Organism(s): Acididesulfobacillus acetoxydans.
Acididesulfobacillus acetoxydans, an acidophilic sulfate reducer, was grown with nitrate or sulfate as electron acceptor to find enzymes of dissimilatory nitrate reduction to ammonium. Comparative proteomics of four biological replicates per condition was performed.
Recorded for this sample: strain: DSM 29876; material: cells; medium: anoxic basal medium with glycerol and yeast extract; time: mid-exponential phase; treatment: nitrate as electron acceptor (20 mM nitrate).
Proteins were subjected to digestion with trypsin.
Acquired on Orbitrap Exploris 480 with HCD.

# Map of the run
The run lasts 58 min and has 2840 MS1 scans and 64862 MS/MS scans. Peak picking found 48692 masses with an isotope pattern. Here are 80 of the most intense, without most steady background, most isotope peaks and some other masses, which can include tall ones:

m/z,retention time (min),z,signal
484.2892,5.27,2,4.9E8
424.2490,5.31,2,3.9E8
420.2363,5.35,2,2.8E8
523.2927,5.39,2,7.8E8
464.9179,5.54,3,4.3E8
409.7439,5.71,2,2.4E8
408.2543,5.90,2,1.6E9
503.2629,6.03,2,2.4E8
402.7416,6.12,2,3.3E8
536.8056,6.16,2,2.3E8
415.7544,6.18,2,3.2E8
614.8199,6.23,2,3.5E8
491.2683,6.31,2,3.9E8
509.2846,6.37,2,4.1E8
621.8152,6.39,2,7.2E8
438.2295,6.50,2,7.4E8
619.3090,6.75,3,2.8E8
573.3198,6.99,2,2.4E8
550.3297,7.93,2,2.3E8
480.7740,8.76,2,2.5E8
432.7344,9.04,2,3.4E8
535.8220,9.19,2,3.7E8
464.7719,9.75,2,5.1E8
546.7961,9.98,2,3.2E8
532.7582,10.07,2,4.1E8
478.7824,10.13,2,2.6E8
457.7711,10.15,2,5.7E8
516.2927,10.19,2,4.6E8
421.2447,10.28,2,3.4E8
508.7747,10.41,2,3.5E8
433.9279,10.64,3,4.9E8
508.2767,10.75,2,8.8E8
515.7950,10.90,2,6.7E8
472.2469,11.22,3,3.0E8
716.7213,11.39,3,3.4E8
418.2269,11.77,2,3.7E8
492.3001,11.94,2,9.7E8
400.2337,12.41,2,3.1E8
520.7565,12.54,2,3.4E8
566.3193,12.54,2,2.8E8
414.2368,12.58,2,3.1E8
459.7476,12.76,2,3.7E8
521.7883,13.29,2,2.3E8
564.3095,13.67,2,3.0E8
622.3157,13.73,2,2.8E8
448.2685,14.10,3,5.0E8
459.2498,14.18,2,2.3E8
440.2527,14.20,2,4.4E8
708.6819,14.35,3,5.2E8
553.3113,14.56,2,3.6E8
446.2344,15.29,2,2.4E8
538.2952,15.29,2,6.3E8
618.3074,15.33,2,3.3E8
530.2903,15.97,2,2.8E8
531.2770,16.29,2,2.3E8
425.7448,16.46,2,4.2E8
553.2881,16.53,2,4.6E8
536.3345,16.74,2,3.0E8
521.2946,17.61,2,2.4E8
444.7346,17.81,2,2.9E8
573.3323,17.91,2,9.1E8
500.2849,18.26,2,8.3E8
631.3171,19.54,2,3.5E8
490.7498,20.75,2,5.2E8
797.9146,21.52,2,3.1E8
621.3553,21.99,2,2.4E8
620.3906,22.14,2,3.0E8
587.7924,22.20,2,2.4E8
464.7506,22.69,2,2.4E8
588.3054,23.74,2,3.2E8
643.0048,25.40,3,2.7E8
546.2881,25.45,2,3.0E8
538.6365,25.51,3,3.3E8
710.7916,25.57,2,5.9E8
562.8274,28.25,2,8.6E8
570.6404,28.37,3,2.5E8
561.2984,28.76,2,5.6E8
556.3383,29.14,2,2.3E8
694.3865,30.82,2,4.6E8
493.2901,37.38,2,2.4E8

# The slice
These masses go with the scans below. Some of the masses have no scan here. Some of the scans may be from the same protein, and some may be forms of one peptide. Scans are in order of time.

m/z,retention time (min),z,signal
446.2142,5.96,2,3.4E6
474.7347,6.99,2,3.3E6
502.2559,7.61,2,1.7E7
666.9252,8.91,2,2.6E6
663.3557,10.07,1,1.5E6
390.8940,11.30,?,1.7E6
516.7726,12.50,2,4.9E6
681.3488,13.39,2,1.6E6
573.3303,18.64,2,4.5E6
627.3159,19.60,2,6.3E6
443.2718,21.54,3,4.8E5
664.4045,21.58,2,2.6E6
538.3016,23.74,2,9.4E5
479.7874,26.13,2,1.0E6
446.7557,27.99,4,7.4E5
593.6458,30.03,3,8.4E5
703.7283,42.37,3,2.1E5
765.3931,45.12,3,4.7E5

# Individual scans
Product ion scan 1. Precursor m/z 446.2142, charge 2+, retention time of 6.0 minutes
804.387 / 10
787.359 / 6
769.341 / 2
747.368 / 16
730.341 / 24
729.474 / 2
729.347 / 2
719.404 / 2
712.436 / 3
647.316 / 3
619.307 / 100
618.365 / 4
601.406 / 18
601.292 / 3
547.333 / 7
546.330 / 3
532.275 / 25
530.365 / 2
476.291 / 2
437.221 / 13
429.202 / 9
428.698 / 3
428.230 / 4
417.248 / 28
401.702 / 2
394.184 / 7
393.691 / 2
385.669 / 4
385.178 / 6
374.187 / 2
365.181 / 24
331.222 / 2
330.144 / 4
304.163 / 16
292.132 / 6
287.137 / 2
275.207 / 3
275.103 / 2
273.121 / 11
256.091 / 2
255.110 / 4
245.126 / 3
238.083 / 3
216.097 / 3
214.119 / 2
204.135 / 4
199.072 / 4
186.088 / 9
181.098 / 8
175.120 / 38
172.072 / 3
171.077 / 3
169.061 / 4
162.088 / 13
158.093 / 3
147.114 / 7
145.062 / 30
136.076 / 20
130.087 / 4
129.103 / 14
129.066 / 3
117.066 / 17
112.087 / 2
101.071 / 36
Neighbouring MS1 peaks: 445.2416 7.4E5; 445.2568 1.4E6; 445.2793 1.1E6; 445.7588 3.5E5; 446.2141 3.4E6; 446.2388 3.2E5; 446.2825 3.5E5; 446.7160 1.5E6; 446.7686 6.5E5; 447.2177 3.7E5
Peptide call: SGQSDLER
Estimated confidence: 99%
Protein: CobQ/CobB/MinD/ParA nucleotide binding domain protein (DEACI_4122, A0A8S0WAB2)
Assigned peaks: 101.071 Q immonium | 112.087 R-NH3 immonium | 117.066 a2 | 145.062 b2 | 158.093 y1-NH3 | 175.120 y1 | 186.088 int. GQ | 216.097 int. QS | 245.126 a3 | 255.110 b3-H2O | 256.091 b3-NH3 | 273.121 b3 | 287.137 y2-NH3 | 304.163 y2 | 365.181 y6-H2O++ | 374.187 y6++ | 393.691 y7-H2O++ | 394.184 y7-NH3++ | 417.248 y3 | 532.275 y4 | 601.292 y5-H2O | 619.307 y5 | 730.341 y6-NH3 | 747.368 y6 | 787.359 y7-NH3 | 804.387 y7

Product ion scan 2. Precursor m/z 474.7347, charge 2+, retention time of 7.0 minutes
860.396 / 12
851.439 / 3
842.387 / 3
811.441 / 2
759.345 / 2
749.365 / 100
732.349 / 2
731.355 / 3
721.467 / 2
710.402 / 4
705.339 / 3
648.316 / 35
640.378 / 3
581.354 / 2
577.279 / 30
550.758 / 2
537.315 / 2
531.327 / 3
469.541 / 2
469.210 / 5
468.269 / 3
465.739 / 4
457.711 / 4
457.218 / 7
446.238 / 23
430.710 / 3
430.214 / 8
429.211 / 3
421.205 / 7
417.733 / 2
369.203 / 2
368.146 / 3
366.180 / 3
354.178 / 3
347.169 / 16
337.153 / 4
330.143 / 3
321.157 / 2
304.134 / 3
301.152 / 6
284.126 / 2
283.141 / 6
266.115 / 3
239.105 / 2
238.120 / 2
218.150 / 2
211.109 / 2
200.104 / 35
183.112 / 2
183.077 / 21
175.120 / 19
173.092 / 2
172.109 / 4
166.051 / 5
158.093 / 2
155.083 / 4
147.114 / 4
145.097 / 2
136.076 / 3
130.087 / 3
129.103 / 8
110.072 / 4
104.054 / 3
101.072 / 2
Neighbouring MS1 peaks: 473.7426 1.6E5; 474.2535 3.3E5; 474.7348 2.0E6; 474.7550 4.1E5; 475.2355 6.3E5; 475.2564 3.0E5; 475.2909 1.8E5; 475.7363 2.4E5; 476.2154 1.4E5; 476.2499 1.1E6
Peptide call: AQTAMVGDR
Estimated confidence: 99%
Protein: 5'-nucleotidase (DEACI_2595, A0A8S0XY23)
Assigned peaks: 101.072 Q immonium | 104.054 M immonium | 145.097 int. TA-CO | 155.083 int. TA-H2O | 158.093 y1-NH3 | 172.109 a2 | 173.092 int. TA | 175.120 y1 | 183.077 b2-NH3 | 200.104 b2 | 283.141 b3-H2O | 284.126 b3-NH3 | 301.152 b3 | 304.134 int. TAM | 330.143 y3-NH3 | 347.169 y3 | 354.178 b4-H2O | 366.180 y7-H2O++ | 429.211 y4-NH3 | 430.214 y8-H2O++ | 446.238 y4 | 577.279 y5 | 648.316 y6 | 731.355 y7-H2O | 749.365 y7 | 860.396 y8-NH3

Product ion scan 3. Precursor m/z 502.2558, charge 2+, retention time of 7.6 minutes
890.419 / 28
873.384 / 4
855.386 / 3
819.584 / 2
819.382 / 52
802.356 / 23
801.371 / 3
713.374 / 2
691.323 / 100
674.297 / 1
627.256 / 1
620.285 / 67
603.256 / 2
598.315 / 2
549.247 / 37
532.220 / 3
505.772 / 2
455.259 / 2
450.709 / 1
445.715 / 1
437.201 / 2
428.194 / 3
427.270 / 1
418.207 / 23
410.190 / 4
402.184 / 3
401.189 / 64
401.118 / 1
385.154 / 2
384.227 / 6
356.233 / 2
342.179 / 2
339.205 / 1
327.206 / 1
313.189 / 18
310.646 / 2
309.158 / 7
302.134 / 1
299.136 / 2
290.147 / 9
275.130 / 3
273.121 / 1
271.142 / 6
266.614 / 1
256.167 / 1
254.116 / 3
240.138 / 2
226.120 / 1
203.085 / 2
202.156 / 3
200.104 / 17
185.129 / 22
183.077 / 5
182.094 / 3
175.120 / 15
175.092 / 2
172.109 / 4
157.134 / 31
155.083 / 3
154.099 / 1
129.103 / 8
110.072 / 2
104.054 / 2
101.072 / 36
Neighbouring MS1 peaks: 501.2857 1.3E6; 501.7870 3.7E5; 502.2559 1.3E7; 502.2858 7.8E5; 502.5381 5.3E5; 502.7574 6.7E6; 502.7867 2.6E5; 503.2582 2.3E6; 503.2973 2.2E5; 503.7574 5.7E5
Peptide call: LAQAAMQDR
Estimated confidence: 99%
Protein: Peptidase S11 D-alanyl-D-alanine carboxypeptidase 1 (DEACI_0303, A0A8S0X190)
Assigned peaks: 101.072 Q immonium | 104.054 M immonium | 157.134 a2 | 172.109 int. AQ-CO | 175.092 int. AM-CO | 175.120 y1 | 185.129 b2 | 200.104 int. AQ | 203.085 int. AM | 266.614 y4-NH3++ | 271.142 int. AQA | 273.121 y2-NH3 | 275.130 y4++ | 290.147 y2 | 302.134 y5-NH3++ | 310.646 y5++ | 313.189 b3 | 342.179 int. AQAA | 356.233 a4 | 384.227 b4 | 401.189 y7-H2O++ | 402.184 int. QAAM | 410.190 y7++ | 418.207 y3 | 427.270 a5 | 437.201 y8-NH3++ | 445.715 y8++ | 455.259 b5 | 532.220 y4-NH3 | 549.247 y4 | 603.256 y5-NH3 | 620.285 y5 | 674.297 y6-NH3 | 691.323 y6 | 801.371 y7-H2O | 802.356 y7-NH3 | 819.382 y7 | 890.419 y8

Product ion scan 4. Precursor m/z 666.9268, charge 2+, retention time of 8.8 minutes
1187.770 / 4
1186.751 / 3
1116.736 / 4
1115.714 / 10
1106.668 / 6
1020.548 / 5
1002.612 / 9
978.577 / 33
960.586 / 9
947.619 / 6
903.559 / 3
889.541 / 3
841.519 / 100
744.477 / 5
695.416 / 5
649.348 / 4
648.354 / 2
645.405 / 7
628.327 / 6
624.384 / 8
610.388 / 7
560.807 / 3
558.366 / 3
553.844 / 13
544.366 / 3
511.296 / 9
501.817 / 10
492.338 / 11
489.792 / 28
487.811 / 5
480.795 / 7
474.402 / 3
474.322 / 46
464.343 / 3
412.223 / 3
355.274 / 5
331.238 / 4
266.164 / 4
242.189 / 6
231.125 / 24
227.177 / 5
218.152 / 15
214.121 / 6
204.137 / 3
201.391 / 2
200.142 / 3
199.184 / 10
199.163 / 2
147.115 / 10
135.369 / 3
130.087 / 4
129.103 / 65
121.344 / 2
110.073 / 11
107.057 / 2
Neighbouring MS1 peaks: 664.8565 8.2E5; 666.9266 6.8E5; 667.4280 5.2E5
Peptide call: ILKHPVSQVIAK
Estimated confidence: 99%
Protein: G5 domain protein (DEACI_3473, A0A8S0WI00)
Assigned peaks: 110.073 H immonium | 129.103 y1-H2O | 130.087 y1-NH3 | 147.115 y1 | 199.184 a2 | 200.142 y2-H2O | 218.152 y2 | 227.177 b2 | 242.189 int. LK | 266.164 int. KH | 331.238 y3 | 355.274 b3 | 412.223 int. PVSQ | 464.343 a4 | 474.322 b4-H2O | 480.795 y9-H2O++ | 489.792 y9++ | 492.338 b4 | 501.817 b9++ | 511.296 int. PVSQV | 553.844 y10++ | 558.366 y5 | 610.388 y11++ | 645.405 y6 | 744.477 y7 | 841.519 y8 | 903.559 b8 | 960.586 y9-H2O | 978.577 y9 | 1002.612 b9 | 1106.668 y10 | 1115.714 b10 | 1186.751 b11

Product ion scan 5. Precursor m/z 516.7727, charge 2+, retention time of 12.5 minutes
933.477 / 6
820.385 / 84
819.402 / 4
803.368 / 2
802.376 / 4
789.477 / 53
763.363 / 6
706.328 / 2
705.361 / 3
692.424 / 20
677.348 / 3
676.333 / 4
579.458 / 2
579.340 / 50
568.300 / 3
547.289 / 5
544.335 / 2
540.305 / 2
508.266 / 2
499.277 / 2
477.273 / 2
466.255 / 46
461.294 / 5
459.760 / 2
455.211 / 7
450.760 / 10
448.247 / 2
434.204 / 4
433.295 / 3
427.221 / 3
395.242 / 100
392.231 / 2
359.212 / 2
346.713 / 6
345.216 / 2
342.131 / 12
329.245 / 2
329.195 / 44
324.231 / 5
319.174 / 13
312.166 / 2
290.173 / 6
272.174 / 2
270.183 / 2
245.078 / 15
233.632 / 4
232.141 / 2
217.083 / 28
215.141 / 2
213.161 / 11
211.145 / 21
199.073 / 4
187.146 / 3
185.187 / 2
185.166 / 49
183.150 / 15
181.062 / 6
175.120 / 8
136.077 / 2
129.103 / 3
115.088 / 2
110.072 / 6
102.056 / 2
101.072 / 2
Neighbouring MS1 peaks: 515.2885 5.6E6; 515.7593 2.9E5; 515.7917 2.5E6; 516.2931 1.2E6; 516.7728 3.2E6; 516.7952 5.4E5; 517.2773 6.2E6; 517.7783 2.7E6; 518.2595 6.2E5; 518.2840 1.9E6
Peptide call: VIGSELDGSR
Estimated confidence: 99%
Protein: 5'-nucleotidase (DEACI_2595, A0A8S0XY23)
Assigned peaks: 102.056 E immonium | 175.120 y1 | 185.166 a2 | 213.161 b2 | 270.183 b3 | 319.174 y3 | 434.204 y4 | 547.289 y5 | 676.333 y6 | 763.363 y7 | 802.376 y8-H2O | 820.385 y8 | 933.477 y9

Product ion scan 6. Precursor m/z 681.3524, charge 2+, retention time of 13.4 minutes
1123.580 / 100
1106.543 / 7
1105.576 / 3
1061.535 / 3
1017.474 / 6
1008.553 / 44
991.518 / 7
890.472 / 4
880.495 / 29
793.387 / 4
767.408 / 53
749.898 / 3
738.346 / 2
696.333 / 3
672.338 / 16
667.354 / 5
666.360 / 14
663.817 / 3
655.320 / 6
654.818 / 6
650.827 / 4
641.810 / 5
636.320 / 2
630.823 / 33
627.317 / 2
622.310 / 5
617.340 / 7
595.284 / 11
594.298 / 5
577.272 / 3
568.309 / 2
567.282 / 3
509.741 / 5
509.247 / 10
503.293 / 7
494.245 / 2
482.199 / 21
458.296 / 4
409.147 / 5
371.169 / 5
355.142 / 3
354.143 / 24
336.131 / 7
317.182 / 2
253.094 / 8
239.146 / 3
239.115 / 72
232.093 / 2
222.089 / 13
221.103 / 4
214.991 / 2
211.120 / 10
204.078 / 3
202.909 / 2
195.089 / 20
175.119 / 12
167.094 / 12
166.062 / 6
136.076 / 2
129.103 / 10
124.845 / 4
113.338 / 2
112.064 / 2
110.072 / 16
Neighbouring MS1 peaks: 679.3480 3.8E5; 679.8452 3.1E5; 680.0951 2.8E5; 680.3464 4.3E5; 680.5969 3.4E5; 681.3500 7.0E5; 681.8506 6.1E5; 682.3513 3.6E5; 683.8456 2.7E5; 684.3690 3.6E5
Peptide call: THDQITYTNLR
Estimated confidence: 99%
Protein: G5 domain protein (DEACI_3473, A0A8S0WI00)
Assigned peaks: 110.072 H immonium | 136.076 Y immonium | 175.119 y1 | 211.120 a2 | 221.103 b2-H2O | 239.115 b2 | 253.094 int. HD | 336.131 b3-H2O | 354.143 b3 | 482.199 b4 | 503.293 y4 | 577.272 b5-H2O | 594.298 b10++ | 595.284 b5 | 622.310 y10-NH3++ | 630.823 y10++ | 666.360 y5 | 672.338 precursor-H2O++ | 696.333 b6 | 767.408 y6 | 880.495 y7 | 991.518 y8-NH3 | 1008.553 y8 | 1105.576 y9-H2O | 1106.543 y9-NH3 | 1123.580 y9

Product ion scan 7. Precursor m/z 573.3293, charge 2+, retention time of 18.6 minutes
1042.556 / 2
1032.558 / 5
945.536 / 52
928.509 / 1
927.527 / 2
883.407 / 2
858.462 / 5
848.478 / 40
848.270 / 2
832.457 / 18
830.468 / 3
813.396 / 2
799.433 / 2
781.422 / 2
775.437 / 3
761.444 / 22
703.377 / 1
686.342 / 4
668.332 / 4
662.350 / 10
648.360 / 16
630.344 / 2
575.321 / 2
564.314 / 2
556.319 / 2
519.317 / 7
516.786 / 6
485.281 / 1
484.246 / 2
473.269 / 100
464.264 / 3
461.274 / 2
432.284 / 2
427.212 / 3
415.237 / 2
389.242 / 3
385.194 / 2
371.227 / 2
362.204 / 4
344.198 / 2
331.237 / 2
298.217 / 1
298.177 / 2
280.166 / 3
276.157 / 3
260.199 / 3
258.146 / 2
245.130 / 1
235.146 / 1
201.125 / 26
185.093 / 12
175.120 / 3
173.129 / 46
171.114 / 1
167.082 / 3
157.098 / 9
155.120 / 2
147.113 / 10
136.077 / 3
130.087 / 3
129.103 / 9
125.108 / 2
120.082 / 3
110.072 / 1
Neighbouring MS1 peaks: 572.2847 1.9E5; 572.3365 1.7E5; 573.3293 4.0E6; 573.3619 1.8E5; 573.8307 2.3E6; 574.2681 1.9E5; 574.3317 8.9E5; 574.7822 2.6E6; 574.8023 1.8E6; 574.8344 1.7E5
Peptide call: LSPSLESTALK
Estimated confidence: 99%
Protein: NTP pyrophosphohydrolase MazG, putative catalytic core (DEACI_2841, A0A8S0X6B9)
Assigned peaks: 129.103 y1-H2O | 130.087 y1-NH3 | 147.113 y1 | 157.098 int. SP-CO | 167.082 int. SP-H2O | 173.129 a2 | 185.093 int. SP | 201.125 b2 | 260.199 y2 | 280.166 b3-H2O | 298.177 b3 | 331.237 y3 | 432.284 y4 | 464.264 y9-H2O++ | 473.269 y9++ | 516.786 y10++ | 519.317 y5 | 630.344 y6-H2O | 648.360 y6 | 761.444 y7 | 830.468 y8-H2O | 848.478 y8 | 927.527 y9-H2O | 928.509 y9-NH3 | 945.536 y9 | 1032.558 y10
Apparently also in the isolation window: TVLGLSNVSQK, charge 2, m/z 573.33; its peaks: 362.204 y3 | 461.274 y4 | 575.321 y5 | 662.350 y6 | 775.437 y7 | 832.457 y8

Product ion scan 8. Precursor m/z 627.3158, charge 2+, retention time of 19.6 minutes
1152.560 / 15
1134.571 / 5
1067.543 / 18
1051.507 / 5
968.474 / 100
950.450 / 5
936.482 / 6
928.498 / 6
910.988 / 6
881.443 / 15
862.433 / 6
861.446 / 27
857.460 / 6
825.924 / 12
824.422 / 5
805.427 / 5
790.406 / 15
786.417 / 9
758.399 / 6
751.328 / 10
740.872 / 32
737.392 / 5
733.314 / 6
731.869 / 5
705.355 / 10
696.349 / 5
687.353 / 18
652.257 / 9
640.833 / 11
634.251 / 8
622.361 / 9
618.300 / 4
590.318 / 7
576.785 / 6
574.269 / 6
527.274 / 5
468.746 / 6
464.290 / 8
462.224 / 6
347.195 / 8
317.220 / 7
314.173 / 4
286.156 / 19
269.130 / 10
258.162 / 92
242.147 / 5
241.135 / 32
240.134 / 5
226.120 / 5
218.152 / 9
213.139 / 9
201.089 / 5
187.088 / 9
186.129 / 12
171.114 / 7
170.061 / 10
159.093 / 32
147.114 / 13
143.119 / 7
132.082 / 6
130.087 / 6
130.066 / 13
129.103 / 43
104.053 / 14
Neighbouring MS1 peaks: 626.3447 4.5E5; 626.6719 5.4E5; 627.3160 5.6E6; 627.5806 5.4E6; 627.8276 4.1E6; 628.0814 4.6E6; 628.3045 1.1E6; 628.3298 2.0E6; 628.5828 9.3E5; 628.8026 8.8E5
Peptide call: WVSGSDSAFVAK
Estimated confidence: 99%
Protein: Peptidase S11 D-alanyl-D-alanine carboxypeptidase 1 (DEACI_0303, A0A8S0X190)
Assigned peaks: 129.103 y1-H2O | 130.087 y1-NH3 | 143.119 int. VA-CO | 147.114 y1 | 159.093 W immonium | 171.114 int. VA | 218.152 y2 | 258.162 a2 | 286.156 b2 | 317.220 y3 | 464.290 y4 | 622.361 y6 | 737.392 y7 | 824.422 y8 | 881.443 y9 | 968.474 y10 | 1067.543 y11

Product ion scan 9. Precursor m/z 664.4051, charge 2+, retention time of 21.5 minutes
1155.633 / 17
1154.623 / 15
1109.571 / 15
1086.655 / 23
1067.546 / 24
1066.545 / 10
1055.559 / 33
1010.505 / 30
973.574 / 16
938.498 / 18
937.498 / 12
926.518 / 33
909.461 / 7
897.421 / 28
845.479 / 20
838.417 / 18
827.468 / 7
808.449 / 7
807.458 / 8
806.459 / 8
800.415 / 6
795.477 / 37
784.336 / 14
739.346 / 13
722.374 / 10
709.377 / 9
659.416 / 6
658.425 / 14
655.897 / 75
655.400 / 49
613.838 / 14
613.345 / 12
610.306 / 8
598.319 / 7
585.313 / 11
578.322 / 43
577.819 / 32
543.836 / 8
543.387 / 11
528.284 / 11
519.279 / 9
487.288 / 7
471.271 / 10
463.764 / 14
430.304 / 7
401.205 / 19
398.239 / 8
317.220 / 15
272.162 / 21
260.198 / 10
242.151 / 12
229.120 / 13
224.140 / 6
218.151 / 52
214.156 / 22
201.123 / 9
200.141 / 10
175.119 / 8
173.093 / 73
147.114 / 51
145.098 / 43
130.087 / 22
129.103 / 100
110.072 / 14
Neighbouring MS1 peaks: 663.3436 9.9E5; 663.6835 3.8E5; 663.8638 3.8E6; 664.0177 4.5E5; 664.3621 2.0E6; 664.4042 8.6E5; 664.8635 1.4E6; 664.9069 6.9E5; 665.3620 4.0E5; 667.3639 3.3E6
Peptide call: QILKNDLTAALK
Estimated confidence: 99%
Protein: Coat F domain (DEACI_0531, A0A8S0W716)
Assigned peaks: 129.103 y1-H2O | 130.087 y1-NH3 | 147.114 y1 | 214.156 a2 | 224.140 b2-H2O | 242.151 b2 | 260.198 y2 | 401.205 int. DLTA | 463.764 b8++ | 487.288 y9++ | 543.836 y10++ | 655.400 precursor-H2O++ | 655.897 precursor-NH3++ | 808.449 b7-NH3 | 827.468 y8-H2O | 845.479 y8 | 973.574 y9 | 1086.655 y10

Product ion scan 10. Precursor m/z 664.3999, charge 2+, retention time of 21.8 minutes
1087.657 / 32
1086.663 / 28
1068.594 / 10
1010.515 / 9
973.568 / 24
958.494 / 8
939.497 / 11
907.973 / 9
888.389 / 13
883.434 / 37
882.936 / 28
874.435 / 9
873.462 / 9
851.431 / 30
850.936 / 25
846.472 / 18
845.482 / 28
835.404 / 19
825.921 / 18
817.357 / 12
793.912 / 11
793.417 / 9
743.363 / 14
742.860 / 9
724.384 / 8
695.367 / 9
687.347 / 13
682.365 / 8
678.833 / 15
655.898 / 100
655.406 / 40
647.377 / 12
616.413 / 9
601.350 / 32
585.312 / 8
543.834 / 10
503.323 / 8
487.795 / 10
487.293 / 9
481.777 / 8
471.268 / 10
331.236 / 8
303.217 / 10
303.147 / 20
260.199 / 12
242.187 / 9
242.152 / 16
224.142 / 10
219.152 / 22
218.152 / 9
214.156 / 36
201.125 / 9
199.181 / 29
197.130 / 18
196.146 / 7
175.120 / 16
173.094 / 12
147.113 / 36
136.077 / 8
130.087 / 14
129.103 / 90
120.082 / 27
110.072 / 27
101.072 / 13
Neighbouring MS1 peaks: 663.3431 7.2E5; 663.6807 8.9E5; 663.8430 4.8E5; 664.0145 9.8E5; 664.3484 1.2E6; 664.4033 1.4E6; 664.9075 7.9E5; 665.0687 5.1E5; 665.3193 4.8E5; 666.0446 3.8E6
The same precursor as scan 9 and at about the same time. Shared peaks include scan 9's b2, y1, y2, y8, y9, y9++, y10 and y10++.
Peptide call: QILKNDLTAALK
Estimated confidence: 90%
Protein: Coat F domain (DEACI_0531, A0A8S0W716)
Assigned peaks: 101.072 a1 | 129.103 y1-H2O | 130.087 y1-NH3 | 147.113 y1 | 214.156 a2 | 224.142 b2-H2O | 242.152 b2 | 242.187 y2-H2O | 260.199 y2 | 331.236 y3 | 487.293 y9++ | 487.795 y9++ iso1 | 503.323 y5 | 543.834 y10++ | 616.413 y6 | 655.406 precursor-H2O++ | 655.898 precursor-NH3++ | 845.482 y8 | 973.568 y9 | 1086.663 y10 | 1087.657 y10 iso1

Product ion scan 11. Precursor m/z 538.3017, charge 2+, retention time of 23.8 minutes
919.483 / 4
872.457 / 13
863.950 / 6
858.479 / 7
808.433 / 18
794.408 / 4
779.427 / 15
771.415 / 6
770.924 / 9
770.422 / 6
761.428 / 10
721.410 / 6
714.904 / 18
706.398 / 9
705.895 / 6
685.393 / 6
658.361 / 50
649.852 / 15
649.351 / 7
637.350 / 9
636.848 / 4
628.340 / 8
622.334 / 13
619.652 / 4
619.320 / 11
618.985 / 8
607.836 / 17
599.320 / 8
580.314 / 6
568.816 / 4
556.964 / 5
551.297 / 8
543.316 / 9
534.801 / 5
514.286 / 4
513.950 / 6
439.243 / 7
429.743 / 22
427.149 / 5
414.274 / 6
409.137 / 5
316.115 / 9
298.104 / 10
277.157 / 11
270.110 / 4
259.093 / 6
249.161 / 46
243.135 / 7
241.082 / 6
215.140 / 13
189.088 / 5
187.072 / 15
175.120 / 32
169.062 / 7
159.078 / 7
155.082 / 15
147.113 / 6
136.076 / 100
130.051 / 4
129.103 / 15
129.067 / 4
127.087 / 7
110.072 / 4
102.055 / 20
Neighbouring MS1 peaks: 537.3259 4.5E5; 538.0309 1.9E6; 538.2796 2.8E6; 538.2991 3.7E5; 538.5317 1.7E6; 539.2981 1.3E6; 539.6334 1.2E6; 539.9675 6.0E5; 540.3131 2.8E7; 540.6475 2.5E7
Peptide call: GPISVAFAASR
Estimated confidence: 90%
Protein: G5 domain protein (DEACI_3473, A0A8S0WI00)
Assigned peaks: 127.087 a2 | 155.082 b2 | 175.120 y1 | 551.297 y5 | 622.334 y6 | 721.410 y7 | 808.433 y8

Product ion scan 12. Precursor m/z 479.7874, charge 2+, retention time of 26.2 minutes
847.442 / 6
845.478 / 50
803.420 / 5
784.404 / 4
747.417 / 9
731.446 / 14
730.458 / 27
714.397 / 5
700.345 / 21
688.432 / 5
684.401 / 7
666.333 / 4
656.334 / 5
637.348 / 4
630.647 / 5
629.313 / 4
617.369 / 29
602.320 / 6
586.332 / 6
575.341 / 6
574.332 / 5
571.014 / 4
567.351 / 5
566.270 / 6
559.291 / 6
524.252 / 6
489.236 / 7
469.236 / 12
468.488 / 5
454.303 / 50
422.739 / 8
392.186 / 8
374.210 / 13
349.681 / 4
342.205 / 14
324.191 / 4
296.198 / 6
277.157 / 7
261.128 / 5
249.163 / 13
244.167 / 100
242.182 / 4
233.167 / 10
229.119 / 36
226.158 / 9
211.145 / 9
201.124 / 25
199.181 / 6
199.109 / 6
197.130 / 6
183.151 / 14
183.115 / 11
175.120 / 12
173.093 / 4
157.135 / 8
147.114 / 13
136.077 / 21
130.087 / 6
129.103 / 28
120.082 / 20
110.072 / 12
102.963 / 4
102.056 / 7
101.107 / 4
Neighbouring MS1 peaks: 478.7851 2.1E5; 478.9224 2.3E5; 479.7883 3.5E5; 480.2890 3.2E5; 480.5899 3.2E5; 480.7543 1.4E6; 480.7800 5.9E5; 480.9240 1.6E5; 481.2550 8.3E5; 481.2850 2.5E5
Peptide call: LDLYPIPK
Estimated confidence: 99%
Protein: NarG-like domain protein (DEACI_2850, A0A8S0XYH1)
Assigned peaks: 101.107 K immonium | 129.103 y1-H2O | 130.087 y1-NH3 | 136.077 Y immonium | 147.114 y1 | 183.151 int. PI-CO | 201.124 a2 | 211.145 int. PI | 226.158 y2-H2O | 229.119 b2 | 244.167 y2 | 249.163 int. LY-CO | 277.157 int. LY | 324.191 b3-H2O | 342.205 b3 | 374.210 int. LYP | 392.186 int. DLY | 454.303 y4 | 489.236 int. DLYP | 602.320 b5 | 617.369 y5 | 730.458 y6 | 845.478 y7

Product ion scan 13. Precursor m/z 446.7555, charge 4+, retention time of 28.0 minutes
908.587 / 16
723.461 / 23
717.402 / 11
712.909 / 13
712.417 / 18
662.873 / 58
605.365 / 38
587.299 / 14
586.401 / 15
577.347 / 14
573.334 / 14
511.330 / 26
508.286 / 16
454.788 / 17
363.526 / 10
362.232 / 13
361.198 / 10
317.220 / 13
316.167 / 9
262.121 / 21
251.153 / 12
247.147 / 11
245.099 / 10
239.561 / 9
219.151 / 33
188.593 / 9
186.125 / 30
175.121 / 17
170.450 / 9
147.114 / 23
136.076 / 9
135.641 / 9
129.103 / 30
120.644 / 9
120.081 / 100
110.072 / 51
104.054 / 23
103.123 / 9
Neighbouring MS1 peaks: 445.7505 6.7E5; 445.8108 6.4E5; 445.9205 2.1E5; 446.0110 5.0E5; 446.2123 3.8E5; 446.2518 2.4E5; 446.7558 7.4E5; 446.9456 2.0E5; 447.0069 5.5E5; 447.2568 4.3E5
Peptide call: VFNVDGMLGKHGIVGIK
Estimated confidence: 99%
Protein: Peptidase S11 D-alanyl-D-alanine carboxypeptidase 1 (DEACI_0303, A0A8S0X190)
Assigned peaks: 104.054 M immonium | 110.072 H immonium | 120.081 F immonium | 129.103 y1-H2O | 147.114 y1 | 186.125 int. GK | 219.151 a2 | 247.147 b2 | 262.121 int. FN | 317.220 y3 | 362.232 y7++ | 454.788 y9++ | 511.330 y10++ | 586.401 y6 | 605.365 y12++ | 662.873 y13++ | 712.417 y14++ | 723.461 y7 | 908.587 y9

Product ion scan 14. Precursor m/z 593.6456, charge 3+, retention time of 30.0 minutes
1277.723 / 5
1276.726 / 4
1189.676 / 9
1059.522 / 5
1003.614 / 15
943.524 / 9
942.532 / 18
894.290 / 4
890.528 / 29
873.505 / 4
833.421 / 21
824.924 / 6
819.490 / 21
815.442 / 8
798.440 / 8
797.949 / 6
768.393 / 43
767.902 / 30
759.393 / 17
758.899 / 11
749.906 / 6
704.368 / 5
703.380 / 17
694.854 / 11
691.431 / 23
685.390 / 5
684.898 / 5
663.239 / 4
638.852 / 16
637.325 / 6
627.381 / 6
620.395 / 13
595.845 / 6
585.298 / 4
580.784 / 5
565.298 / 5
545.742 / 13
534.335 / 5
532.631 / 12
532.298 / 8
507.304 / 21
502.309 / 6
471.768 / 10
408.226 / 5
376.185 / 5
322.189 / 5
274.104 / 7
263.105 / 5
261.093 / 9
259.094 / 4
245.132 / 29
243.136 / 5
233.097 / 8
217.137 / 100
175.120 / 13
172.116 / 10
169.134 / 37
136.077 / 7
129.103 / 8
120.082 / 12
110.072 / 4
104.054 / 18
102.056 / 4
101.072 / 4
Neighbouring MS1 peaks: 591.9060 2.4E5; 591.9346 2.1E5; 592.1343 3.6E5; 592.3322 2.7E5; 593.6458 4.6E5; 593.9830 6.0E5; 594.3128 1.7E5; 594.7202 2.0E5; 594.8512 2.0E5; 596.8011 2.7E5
Peptide call: IMEESGELAQAIGKFR
Estimated confidence: 99%
Protein: NTP pyrophosphohydrolase MazG, putative catalytic core (DEACI_2841, A0A8S0X6B9)
Assigned peaks: 101.072 Q immonium | 102.056 E immonium | 104.054 M immonium | 120.082 F immonium | 175.120 y1 | 217.137 a2 | 233.097 int. ME-CO | 243.136 int. EL | 245.132 b2 | 259.094 int. EE | 261.093 int. ME | 274.104 int. ESG | 322.189 y2 | 502.309 y9++ | 507.304 y4 | 620.395 y5 | 638.852 y12++ | 691.431 y6 | 703.380 y13++ | 758.899 y14-H2O++ | 759.393 y14-NH3++ | 767.902 y14++ | 819.490 y7 | 833.421 y15++ | 873.505 y8-NH3 | 890.528 y8 | 1003.614 y9 | 1189.676 y11

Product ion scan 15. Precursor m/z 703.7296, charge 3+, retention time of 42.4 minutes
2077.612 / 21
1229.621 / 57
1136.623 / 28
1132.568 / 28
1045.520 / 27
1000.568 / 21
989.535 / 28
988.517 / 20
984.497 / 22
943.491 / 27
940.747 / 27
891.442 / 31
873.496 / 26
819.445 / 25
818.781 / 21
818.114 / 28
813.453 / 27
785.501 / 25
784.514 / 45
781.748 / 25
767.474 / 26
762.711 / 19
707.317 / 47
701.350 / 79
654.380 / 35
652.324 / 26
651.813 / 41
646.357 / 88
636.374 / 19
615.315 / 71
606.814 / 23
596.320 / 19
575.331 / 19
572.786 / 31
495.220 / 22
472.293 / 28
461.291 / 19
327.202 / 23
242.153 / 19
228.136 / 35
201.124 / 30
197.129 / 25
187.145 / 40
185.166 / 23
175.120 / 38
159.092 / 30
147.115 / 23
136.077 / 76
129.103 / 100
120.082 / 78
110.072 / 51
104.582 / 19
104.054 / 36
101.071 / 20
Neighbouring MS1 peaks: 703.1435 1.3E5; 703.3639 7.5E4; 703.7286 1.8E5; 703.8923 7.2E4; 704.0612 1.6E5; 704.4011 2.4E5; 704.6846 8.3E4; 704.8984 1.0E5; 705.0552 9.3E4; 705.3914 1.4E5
Peptide call: QLLEGLLLPSGDNIADTLAR
Estimated confidence: 99%
Protein: Peptidase S11 D-alanyl-D-alanine carboxypeptidase 1 (DEACI_0303, A0A8S0X190)
Assigned peaks: 101.071 a1 | 175.120 y1 | 242.153 b2 | 615.315 y12++ | 636.374 b6-H2O | 646.357 y6 | 654.380 b6 | 767.474 b7 | 813.453 y16++ | 873.496 y8 | 988.517 y9 | 1045.520 y10 | 1132.568 y11 | 1229.621 y12

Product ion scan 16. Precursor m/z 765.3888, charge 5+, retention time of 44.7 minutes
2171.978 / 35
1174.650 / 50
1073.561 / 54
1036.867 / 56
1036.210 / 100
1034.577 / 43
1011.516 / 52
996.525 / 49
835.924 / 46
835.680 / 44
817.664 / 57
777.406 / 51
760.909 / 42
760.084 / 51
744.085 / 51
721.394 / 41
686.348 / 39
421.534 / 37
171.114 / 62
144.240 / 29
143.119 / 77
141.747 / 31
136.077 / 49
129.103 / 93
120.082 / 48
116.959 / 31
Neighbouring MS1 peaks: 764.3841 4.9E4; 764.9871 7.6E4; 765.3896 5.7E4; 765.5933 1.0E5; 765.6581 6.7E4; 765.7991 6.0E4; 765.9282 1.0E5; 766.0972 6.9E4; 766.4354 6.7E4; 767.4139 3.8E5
Peptide call: no confident match

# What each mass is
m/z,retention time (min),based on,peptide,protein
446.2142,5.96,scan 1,SGQSDLER,CobQ/CobB/MinD/ParA nucleotide binding domain protein (A0A8S0WAB2)
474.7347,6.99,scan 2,AQTAMVGDR,5'-nucleotidase (A0A8S0XY23)
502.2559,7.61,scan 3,LAQAAMQDR,Peptidase S11 D-alanyl-D-alanine carboxypeptidase 1 (A0A8S0X190)
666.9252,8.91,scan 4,ILKHPVSQVIAK,G5 domain protein (A0A8S0WI00)
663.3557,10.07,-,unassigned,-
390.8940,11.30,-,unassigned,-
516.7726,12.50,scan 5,VIGSELDGSR,5'-nucleotidase (A0A8S0XY23)
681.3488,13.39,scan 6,THDQITYTNLR,G5 domain protein (A0A8S0WI00)
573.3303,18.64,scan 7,LSPSLESTALK,"NTP pyrophosphohydrolase MazG, putative catalytic core (A0A8S0X6B9)"
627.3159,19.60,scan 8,WVSGSDSAFVAK,Peptidase S11 D-alanyl-D-alanine carboxypeptidase 1 (A0A8S0X190)
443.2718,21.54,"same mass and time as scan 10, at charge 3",QILKNDLTAALK,Coat F domain (A0A8S0W716)
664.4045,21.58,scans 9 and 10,QILKNDLTAALK,Coat F domain (A0A8S0W716)
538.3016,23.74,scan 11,GPISVAFAASR,G5 domain protein (A0A8S0WI00)
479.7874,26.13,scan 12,LDLYPIPK,NarG-like domain protein (A0A8S0XYH1)
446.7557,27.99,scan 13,VFNVDGMLGKHGIVGIK,Peptidase S11 D-alanyl-D-alanine carboxypeptidase 1 (A0A8S0X190)
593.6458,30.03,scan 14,IMEESGELAQAIGKFR,"NTP pyrophosphohydrolase MazG, putative catalytic core (A0A8S0X6B9)"
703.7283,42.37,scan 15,QLLEGLLLPSGDNIADTLAR,Peptidase S11 D-alanyl-D-alanine carboxypeptidase 1 (A0A8S0X190)
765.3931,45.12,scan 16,unassigned,-

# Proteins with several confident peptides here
- Scans 2 and 5: 2 peptides of 5'-nucleotidase (DEACI_2595, A0A8S0XY23). These scans cover residues 132-141 and 161-169 of its 216 residues.
- Scans 3, 8, 13 and 15: 4 peptides of Peptidase S11 D-alanyl-D-alanine carboxypeptidase 1 (DEACI_0303, A0A8S0X190). These scans cover residues 154-185, 220-228 and 247-263 of its 414 residues.
- Scans 4, 6 and 11: 3 peptides of G5 domain protein (DEACI_3473, A0A8S0WI00). These scans cover residues 193-203, 424-435 and 440-450 of its 574 residues.
- Scans 7 and 14: 2 peptides of NTP pyrophosphohydrolase MazG, putative catalytic core (DEACI_2841, A0A8S0X6B9). These scans cover residues 21-47 of its 109 residues.